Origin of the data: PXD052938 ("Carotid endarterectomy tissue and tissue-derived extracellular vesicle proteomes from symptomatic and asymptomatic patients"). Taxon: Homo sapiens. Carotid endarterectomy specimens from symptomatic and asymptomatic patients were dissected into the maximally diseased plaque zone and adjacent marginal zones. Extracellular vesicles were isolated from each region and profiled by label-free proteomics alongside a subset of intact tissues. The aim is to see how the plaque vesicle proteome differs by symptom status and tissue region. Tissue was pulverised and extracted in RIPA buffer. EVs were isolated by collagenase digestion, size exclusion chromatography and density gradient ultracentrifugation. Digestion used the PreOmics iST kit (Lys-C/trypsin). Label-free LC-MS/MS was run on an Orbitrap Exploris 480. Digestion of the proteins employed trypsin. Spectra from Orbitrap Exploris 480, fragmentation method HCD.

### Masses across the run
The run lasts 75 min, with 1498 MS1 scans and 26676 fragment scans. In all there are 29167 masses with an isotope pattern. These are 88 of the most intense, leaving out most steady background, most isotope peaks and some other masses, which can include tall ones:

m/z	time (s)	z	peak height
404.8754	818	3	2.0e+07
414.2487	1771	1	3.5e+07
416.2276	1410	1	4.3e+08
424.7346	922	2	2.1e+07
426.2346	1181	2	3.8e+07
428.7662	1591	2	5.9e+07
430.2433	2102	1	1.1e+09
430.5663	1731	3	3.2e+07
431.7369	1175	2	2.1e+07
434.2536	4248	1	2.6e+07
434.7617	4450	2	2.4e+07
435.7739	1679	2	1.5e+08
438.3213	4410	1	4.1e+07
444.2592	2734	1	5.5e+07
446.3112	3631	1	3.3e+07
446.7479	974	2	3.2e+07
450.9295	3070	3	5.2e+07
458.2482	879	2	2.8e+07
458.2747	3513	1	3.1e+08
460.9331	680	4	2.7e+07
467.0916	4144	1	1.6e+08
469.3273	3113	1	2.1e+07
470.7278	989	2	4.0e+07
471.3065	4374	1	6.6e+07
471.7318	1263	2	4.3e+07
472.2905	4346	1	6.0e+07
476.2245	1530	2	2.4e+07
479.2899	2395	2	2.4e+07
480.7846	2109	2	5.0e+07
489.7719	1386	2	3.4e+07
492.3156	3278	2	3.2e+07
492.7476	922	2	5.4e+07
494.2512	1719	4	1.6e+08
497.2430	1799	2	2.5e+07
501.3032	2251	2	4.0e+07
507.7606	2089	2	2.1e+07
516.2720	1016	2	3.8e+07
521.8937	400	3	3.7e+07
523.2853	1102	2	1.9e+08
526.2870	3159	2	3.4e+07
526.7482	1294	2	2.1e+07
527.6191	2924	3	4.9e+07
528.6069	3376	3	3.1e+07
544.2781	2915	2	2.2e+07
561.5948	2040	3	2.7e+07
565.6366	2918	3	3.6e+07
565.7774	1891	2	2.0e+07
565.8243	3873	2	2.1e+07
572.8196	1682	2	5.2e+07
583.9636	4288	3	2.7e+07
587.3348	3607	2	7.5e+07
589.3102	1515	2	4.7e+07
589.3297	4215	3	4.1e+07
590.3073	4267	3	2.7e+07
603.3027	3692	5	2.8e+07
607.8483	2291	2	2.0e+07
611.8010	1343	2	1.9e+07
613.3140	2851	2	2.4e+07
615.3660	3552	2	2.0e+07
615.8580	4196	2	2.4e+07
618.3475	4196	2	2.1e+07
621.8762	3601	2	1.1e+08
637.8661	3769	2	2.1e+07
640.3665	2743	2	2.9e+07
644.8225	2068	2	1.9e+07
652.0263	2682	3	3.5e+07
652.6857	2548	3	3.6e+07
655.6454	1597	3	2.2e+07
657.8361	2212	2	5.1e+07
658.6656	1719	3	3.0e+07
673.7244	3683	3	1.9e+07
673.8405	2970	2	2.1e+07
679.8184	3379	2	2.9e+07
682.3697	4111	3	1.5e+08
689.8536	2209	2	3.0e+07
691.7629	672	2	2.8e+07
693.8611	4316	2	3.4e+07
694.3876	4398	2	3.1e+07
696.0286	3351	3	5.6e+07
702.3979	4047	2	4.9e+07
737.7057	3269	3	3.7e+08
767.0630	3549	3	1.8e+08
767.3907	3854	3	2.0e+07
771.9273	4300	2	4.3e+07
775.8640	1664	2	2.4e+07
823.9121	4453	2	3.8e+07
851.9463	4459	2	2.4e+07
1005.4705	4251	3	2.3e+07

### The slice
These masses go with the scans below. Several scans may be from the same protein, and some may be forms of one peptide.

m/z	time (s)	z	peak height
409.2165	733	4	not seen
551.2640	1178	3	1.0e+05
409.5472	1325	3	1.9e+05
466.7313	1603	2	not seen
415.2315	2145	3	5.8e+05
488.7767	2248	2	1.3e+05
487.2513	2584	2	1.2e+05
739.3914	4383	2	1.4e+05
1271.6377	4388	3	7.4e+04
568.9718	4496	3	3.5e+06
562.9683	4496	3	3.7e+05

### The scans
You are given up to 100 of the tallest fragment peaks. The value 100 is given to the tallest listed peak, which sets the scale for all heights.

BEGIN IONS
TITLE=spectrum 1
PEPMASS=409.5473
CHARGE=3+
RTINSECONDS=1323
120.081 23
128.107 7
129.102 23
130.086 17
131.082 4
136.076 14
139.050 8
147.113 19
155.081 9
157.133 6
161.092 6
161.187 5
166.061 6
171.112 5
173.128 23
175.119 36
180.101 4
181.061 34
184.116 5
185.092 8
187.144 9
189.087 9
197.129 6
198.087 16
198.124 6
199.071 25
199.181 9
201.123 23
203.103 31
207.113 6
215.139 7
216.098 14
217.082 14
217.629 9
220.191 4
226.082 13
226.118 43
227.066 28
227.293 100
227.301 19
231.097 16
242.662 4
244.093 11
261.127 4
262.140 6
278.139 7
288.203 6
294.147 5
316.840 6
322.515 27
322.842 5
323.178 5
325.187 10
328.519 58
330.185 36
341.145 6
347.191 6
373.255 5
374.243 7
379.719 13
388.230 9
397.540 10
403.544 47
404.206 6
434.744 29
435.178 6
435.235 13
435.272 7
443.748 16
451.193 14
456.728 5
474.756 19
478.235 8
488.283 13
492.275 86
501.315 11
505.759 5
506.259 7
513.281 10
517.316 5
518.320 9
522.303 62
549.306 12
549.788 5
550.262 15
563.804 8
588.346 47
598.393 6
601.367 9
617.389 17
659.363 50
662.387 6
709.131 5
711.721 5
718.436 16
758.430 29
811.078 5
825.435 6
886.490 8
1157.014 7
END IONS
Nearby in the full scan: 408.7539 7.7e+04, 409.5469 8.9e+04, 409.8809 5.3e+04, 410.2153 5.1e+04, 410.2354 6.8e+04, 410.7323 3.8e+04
Best match: QDPQVHSFIR (99%)
Fragment ions: 492.275 = y8^2 | 522.303 = y4 | 328.519 = y8^3 | 659.363 = y5 | 403.544 = parent-H2O^3 | 175.119 = y1 | 330.185 = y5^2 | 758.430 = y6 | 434.744 = y7-H2O^2 | 227.066 = b2-NH3 | 120.081 = F immonium | 443.748 = y7^2 | 550.262 = b5-H2O | 451.193 = b4-H2O | 216.098 = a2 | 379.719 = y6^2 | 435.235 = y7-NH3^2 | 226.082 = b2-H2O | 244.093 = b2 | 325.187 = PQV internal | 886.490 = y7 | 435.272 = y3 | 341.145 = b3 | 288.203 = y2 | 549.788 = y9^2

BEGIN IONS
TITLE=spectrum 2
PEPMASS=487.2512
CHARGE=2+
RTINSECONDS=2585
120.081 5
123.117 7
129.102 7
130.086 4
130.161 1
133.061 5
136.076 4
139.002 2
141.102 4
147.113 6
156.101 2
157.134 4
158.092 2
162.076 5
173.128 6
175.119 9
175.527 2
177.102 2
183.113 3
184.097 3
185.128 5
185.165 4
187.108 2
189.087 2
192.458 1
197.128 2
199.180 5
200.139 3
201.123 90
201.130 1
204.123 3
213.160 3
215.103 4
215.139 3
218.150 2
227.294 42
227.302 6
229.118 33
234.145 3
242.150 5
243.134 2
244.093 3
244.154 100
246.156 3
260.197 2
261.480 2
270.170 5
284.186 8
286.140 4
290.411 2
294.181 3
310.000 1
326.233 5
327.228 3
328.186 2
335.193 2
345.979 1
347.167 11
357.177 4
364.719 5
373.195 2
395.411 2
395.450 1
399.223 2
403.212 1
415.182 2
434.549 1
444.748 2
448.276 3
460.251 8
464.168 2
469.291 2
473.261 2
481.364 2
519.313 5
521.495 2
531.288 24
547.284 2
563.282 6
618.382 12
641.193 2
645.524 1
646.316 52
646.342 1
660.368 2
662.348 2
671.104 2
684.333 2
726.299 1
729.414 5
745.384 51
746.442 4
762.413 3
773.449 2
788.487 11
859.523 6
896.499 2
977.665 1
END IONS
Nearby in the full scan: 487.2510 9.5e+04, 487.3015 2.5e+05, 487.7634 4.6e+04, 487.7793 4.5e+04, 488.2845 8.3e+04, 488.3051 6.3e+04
Best match: DIVDALGDR (99%)
Fragment ions: 201.123 = a2 | 646.316 = y6 | 745.384 = y7 | 229.118 = b2 | 531.288 = y5 | 347.167 = y3 | 175.119 = y1 | 460.251 = y4 | 185.128 = AL internal | 242.150 = ALG internal | 215.103 = VD internal | 157.134 = AL-CO internal | 286.140 = VDA internal | 185.165 = IV-CO internal | 357.177 = DALG internal | 213.160 = IV internal | 187.108 = VD-CO internal | 373.195 = y7^2 | 399.223 = IVDA internal | 158.092 = y1-NH3 | 328.186 = b3

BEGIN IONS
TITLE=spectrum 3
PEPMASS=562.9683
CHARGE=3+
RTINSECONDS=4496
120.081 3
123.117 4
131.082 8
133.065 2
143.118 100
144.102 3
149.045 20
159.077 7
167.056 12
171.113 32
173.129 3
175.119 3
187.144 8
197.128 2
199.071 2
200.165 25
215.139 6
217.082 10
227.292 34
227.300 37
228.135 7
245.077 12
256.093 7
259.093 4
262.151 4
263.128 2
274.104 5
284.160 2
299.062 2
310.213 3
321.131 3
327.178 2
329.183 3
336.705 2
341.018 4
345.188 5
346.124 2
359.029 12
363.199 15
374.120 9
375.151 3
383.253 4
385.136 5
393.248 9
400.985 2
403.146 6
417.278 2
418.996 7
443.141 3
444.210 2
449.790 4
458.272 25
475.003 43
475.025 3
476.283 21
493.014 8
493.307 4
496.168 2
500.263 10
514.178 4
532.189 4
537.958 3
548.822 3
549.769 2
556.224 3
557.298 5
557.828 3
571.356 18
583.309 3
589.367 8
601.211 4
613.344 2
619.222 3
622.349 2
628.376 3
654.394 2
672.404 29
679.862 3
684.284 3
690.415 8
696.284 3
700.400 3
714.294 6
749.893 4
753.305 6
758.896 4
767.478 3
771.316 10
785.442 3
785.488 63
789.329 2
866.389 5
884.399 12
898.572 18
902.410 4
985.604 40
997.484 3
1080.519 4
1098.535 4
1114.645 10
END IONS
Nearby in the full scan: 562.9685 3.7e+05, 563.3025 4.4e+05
Best match: none found

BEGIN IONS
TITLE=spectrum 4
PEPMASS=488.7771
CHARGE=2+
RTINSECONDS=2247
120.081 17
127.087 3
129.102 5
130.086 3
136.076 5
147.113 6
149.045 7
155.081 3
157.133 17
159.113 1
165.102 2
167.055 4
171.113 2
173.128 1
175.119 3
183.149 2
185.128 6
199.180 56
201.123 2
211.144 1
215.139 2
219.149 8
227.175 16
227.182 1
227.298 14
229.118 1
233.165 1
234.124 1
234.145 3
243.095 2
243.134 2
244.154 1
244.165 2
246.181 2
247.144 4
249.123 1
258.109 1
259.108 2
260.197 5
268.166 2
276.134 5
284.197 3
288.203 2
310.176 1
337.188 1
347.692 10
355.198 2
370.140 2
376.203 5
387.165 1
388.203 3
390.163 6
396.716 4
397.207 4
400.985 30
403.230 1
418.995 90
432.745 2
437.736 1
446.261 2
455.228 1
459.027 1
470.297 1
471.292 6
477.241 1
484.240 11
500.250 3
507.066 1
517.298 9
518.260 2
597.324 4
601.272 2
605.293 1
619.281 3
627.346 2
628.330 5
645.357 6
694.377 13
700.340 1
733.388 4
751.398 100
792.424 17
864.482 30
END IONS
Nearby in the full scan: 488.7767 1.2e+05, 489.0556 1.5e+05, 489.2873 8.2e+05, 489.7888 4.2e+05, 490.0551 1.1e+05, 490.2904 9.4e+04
Best match: ALFQAGELK (95%)
Fragment ions: 792.424 = y7 | 157.133 = a2 | 120.081 = F immonium | 517.298 = y5 | 185.128 = b2 | 645.357 = y6 | 147.113 = y1 | 129.102 = y1-H2O | 260.197 = y2 | 628.330 = y6-NH3 | 396.716 = y7^2 | 130.086 = y1-NH3 | 388.203 = y7-NH3^2 | 446.261 = y4 | 627.346 = y6-H2O

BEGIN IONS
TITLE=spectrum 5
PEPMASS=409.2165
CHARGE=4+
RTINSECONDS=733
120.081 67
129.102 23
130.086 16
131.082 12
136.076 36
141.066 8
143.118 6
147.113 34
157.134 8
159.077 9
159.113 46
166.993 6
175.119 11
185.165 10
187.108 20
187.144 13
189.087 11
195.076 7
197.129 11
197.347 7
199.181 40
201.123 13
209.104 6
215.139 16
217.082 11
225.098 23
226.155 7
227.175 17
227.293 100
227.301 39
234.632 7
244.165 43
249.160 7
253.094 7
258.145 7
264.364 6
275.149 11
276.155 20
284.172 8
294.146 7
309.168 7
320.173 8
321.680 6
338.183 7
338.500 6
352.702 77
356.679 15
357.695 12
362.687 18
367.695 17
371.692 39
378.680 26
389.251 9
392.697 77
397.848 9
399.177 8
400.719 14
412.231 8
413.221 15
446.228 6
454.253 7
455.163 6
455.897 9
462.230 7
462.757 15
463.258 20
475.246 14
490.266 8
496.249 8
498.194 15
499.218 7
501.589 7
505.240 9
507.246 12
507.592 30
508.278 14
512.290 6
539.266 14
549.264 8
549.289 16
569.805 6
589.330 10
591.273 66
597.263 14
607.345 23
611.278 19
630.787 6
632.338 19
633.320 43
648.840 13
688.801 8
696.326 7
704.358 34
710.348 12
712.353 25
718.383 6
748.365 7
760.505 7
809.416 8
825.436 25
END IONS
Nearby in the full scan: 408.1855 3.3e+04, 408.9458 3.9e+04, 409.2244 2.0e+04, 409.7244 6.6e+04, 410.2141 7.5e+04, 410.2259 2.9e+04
Best match: LSHASDVVLYHQHK (99%)
Fragment ions: 136.076 = Y immonium | 147.113 = y1 | 507.592 = y13^3 | 825.436 = y6 | 712.353 = y5 | 129.102 = y1-H2O | 611.278 = b6 | 549.289 = y4 | 130.086 = y1-NH3 | 413.221 = y6^2 | 462.757 = y7^2 | 356.679 = y5^2 | 201.123 = b2 | 648.840 = y11^2 | 710.348 = b7 | 275.149 = y4^2 | 320.173 = b3-H2O | 412.231 = y3 | 809.416 = b8 | 284.172 = y2 | 496.249 = b5 | 338.183 = b3 | 512.290 = y8^2 | 569.805 = y9^2

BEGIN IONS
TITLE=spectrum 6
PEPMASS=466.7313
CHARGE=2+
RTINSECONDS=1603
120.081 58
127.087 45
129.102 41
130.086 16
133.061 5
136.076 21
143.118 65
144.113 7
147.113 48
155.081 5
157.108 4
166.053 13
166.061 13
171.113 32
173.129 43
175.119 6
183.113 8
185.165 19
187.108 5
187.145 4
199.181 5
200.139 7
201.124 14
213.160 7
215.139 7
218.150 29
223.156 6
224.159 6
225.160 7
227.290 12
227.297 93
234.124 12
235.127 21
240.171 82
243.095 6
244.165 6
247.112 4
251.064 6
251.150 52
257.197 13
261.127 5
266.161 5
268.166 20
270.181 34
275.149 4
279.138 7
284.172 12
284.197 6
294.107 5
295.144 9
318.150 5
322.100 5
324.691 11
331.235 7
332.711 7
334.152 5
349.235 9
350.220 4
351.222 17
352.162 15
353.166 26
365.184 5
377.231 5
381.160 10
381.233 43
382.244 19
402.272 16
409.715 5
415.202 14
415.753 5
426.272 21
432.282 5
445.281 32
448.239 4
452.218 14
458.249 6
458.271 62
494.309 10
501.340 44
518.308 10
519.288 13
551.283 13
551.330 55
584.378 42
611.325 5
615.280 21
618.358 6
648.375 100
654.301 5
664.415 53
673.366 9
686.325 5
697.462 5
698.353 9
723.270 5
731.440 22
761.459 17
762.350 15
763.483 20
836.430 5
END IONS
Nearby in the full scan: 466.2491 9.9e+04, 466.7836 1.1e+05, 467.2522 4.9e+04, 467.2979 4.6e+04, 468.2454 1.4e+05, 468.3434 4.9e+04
Best match: GLFYSM(ox)AK (99%)
Fragment ions: 143.118 = a2 | 120.081 = F immonium | 147.113 = y1 | 129.102 = y1-H2O | 171.113 = b2 | 218.150 = y2 | 615.280 = y5 | 136.076 = Y immonium | 130.086 = y1-NH3 | 762.350 = y6 | 201.124 = y2-NH3 | 452.218 = y4 | 551.283 = y5-CH4SO | 698.353 = y6-CH4SO | 200.139 = y2-H2O | 365.184 = y3

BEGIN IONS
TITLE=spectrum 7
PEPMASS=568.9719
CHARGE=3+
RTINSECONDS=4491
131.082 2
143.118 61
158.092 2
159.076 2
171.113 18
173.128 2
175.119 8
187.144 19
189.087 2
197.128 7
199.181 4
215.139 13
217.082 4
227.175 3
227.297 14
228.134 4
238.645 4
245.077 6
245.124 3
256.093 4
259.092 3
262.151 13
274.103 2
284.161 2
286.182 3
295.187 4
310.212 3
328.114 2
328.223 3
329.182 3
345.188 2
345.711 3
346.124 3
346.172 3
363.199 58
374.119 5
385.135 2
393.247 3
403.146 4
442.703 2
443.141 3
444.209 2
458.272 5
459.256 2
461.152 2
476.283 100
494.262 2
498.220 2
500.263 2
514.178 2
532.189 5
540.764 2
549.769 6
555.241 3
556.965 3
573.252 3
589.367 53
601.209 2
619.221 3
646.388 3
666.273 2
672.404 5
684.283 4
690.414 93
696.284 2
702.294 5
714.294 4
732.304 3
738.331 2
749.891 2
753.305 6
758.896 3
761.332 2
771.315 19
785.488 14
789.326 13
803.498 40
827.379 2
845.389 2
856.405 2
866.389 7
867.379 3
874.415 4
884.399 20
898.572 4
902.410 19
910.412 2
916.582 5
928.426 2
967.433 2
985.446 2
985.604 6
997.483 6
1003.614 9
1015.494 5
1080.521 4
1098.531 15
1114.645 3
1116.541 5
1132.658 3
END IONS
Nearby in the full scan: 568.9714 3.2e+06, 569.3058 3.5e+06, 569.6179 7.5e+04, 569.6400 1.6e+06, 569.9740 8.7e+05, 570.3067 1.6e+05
Best match: GLGTDEESILTLLTSR (99%)
Fragment ions: 476.283 = y4 | 690.414 = y6 | 143.118 = a2 | 363.199 = y3 | 589.367 = y5 | 803.498 = y7 | 884.399 = b9-H2O | 902.410 = b9 | 187.144 = LT-CO internal | 771.315 = b8-H2O | 171.113 = b2 | 1098.531 = b11-H2O | 785.488 = y7-H2O | 215.139 = LT internal | 262.151 = y2 | 789.326 = b8 | 1003.614 = y9 | 175.119 = y1 | 197.128 = LT-H2O internal | 985.604 = y9-H2O | 245.077 = DE internal | 997.483 = b10-H2O | 702.294 = b7 | 916.582 = y8 | 1015.494 = b10 | 1116.541 = b11 | 374.119 = DEE internal | 672.404 = y6-H2O | 458.272 = y4-H2O | 228.134 = b3 | 199.181 = IL-CO internal | 684.283 = b7-H2O | 898.572 = y8-H2O | 874.415 = a9 | 256.093 = GTD-H2O internal | 238.645 = y4^2 | 295.187 = y5^2 | 403.146 = GTDE internal | 217.082 = TD internal | 259.092 = EE internal | 345.711 = y6^2 | 227.175 = IL internal | 310.212 = ILT-H2O internal | 1132.658 = y10 | 329.182 = b4 | 555.241 = b6-H2O | 245.124 = y2-NH3 | 346.172 = y3-NH3 | 286.182 = y5-H2O^2 | 393.247 = y7-H2O^2 | 1114.645 = y10-H2O | 328.223 = ILT internal | 346.124 = TDE internal | 758.896 = y14-H2O^2 | 573.252 = b6 | 159.076 = GT internal | 444.209 = b5 | 131.082 = GT-CO internal | 274.103 = GTD internal | 345.188 = y3-H2O | 459.256 = y4-NH3 | 761.332 = a8 | 461.152 = DEES internal | 328.114 = TDE-H2O internal | 189.087 = TS internal | 158.092 = y1-NH3

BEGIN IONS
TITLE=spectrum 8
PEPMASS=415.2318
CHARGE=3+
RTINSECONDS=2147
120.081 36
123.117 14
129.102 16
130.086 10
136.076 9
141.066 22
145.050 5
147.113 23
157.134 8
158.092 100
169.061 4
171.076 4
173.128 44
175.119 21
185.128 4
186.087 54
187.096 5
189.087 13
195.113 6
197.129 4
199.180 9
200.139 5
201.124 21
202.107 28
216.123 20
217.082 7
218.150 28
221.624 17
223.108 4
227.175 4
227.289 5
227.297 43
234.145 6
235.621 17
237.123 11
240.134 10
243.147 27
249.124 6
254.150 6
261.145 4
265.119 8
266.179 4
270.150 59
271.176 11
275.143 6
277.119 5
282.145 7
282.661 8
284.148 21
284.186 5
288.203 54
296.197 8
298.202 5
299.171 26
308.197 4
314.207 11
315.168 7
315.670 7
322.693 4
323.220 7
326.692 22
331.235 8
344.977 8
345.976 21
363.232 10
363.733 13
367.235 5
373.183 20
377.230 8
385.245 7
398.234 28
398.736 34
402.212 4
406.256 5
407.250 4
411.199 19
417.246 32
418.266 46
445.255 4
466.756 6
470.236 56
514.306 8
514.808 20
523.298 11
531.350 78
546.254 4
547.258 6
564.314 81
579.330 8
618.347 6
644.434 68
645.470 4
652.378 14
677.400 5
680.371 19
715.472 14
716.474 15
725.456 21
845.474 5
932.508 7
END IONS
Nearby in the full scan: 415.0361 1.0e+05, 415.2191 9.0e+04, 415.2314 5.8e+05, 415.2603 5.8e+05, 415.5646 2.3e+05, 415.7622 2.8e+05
Best match: SERPPIFEIR (99%)
Fragment ions: 158.092 = y1-NH3 | 564.314 = y4 | 470.236 = b4 | 288.203 = y2 | 120.081 = F immonium | 417.246 = y3 | 175.119 = y1 | 284.148 = b5^2 | 373.183 = b3 | 680.371 = b6 | 235.621 = b4^2 | 652.378 = a6 | 189.087 = a2 | 271.176 = y2-NH3 | 514.306 = y8^2 | 282.661 = y4^2 | 217.082 = b2 | 275.143 = b5-H2O^2 | 677.400 = y5 | 187.096 = b3^2 | 308.197 = PPI internal
Probable second peptide in the scan: NALLSLAK/2 at m/z 415.26, with 147.113 = y1 | 186.087 = b2 | 218.150 = y2 | 299.171 = b3 | 331.235 = y3 | 418.266 = y4 | 531.350 = y5 | 644.434 = y6 | 715.472 = y7

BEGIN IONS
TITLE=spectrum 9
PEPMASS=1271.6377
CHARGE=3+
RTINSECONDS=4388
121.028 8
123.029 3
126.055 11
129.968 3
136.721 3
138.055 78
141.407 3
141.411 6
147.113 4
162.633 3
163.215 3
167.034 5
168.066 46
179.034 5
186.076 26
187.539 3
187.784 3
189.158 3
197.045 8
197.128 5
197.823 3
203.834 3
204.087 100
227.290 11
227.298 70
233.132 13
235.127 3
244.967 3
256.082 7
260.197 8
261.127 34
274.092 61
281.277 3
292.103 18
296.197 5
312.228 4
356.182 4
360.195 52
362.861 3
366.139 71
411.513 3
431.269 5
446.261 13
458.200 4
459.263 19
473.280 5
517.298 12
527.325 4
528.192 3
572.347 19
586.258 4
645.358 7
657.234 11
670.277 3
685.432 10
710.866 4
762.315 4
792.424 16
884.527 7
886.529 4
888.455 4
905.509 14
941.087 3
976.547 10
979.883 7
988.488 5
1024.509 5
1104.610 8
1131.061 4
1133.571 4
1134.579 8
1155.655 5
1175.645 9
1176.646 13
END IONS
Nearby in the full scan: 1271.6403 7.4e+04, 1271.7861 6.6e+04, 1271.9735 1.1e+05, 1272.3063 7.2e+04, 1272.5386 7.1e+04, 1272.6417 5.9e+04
Against scan 4, this peptide measures about 2836.35 Da heavier. Shared peaks include that scan's y1, y2, y4, y5, y6 and y7.
Best match: M(ox)LVVLLQAN(deam)RDPDAGIDEAQVEQDAQALFQAGELK (80%) / M(ox)LVVLLQANRDPDAGIDEAQ(deam)VEQDAQALFQAGELK (10%) / M(ox)LVVLLQ(deam)ANRDPDAGIDEAQVEQDAQALFQAGELK (5%)
Fragment ions for the leading candidate: 360.195 = b3 | 261.127 = b2 | 459.263 = b4 | 572.347 = b5 | 792.424 = y7 | 905.509 = y8 | 446.261 = y4 | 233.132 = a2 | 517.298 = y5 | 685.432 = b6 | 976.547 = y9 | 1175.645 = y11 | 1104.610 = y10 | 260.197 = y2 | 645.358 = y6 | 884.527 = b8 | 431.269 = a4 | 296.197 = b3-CH4SO | 1155.655 = b10 | 197.128 = b2-CH4SO | 312.228 = LVV internal | 147.113 = y1 | 458.200 = AN(deam)RD internal | 1133.571 = b21^2

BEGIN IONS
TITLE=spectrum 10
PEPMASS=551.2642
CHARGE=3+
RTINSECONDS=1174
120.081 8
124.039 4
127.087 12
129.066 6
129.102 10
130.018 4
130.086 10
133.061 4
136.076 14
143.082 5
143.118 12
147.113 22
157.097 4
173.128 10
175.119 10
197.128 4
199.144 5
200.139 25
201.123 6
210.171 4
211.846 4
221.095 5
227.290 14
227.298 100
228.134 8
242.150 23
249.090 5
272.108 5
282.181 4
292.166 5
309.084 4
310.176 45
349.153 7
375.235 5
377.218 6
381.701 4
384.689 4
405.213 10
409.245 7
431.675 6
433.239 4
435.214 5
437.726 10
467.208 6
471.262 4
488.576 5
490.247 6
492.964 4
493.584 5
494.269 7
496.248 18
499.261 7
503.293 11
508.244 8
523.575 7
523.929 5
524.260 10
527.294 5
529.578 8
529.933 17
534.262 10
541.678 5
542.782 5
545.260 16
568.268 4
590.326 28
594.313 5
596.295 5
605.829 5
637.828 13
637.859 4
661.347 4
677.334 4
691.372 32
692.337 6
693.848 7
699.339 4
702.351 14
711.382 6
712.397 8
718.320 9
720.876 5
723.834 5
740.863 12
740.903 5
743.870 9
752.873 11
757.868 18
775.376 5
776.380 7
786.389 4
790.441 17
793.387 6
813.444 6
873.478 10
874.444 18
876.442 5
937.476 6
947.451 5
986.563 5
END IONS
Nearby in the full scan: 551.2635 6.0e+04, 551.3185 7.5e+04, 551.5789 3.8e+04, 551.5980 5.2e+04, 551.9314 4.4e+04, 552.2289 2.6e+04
Best match: M(ox)TESHLM(ox)VTSQSLR (99%)
Fragment ions: 691.372 = y6 | 590.326 = y5 | 790.441 = y7 | 529.933 = parent-CH4SO^3 | 545.260 = parent-H2O^3 | 702.351 = y12^2 | 637.828 = y11^2 | 503.293 = y4 | 752.873 = y13^2 | 175.119 = y1 | 873.478 = y8-CH4SO | 743.870 = y13-H2O^2 | 349.153 = b6-H2O^2 | 937.476 = y8 | 431.675 = b7^2 | 720.876 = y13-CH4SO^2 | 249.090 = b2 | 986.563 = y9-CH4SO | 605.829 = y11-CH4SO^2 | 375.235 = y3 | 594.313 = y10^2 | 221.095 = a2

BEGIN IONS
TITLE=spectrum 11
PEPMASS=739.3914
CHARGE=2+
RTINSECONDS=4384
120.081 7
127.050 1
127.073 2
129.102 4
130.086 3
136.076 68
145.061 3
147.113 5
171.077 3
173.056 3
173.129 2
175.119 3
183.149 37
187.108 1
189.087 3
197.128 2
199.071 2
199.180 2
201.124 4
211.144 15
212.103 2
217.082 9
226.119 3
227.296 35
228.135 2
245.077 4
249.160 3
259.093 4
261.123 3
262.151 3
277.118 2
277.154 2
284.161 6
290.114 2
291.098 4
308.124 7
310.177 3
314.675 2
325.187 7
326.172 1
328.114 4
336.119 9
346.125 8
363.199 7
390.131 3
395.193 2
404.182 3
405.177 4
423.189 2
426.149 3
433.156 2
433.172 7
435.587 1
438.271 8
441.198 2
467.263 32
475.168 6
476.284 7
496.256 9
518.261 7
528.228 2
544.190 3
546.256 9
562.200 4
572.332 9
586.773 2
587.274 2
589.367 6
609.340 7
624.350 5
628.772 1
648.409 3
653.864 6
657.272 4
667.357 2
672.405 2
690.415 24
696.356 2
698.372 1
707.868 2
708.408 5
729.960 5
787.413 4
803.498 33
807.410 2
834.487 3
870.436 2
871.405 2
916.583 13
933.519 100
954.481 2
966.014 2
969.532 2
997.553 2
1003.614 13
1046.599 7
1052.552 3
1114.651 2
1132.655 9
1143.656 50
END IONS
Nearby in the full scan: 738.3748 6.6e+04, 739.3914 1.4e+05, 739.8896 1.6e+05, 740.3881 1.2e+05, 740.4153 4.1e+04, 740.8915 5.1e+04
Relative to scan 7, the neutral mass is about 227.13 Da lighter. Shared peaks include that scan's y3, y4, y5, y6, y7, y8, y9 and y10. Shifted by that mass: scan 7's b5 to 217.082 (b2 here), b6 to 346.125 (b3 here), b7 to 475.168 (b4 here), b8 to 562.200 (b5 here).
Best match: TDEESILTLLTSR (99%)
Fragment ions: 803.498 = y7 | 690.415 = y6 | 916.583 = y8 | 1003.614 = y9 | 217.082 = b2 | 1132.655 = y10 | 346.125 = b3 | 363.199 = y3 | 476.284 = y4 | 475.168 = b4 | 589.367 = y5 | 657.272 = b6-H2O | 562.200 = b5 | 328.114 = b3-H2O | 175.119 = y1 | 262.151 = y2 | 189.087 = a2 | 544.190 = b5-H2O | 672.405 = y6-H2O | 1114.651 = y10-H2O | 199.071 = b2-H2O | 871.405 = b8-H2O

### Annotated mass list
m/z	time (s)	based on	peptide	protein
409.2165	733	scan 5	LSHASDVVLYHQHK	LRP1
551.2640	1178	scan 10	M(ox)TESHLM(ox)VTSQSLR	APPL2
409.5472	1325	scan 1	QDPQVHSFIR	RHBDF1
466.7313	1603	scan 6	GLFYSM(ox)AK	ABCC1
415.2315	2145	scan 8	SERPPIFEIR	LRP1
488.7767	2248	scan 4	ALFQAGELK	ANXA5
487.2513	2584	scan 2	DIVDALGDR	ITGA11 (or a close relative)
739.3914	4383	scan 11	TDEESILTLLTSR	ANXA5
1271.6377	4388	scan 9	M(ox)LVVLLQAN(deam)RDPDAGIDEAQVEQDAQALFQAGELK (site uncertain)	ANXA5
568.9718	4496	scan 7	GLGTDEESILTLLTSR	ANXA5
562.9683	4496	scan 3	not assigned	-

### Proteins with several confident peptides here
- Scans 4, 7, 9 and 11: 4 peptides of Annexin A5 (ANXA5, P08758). These scans cover residues 30-45 and 152-186 of its 320 residues.
- Scans 5 and 8: 2 peptides of Prolow-density lipoprotein receptor-related protein 1 (LRP1, Q07954). These scans cover residues 784-793 and 4130-4143 of its 4544 residues.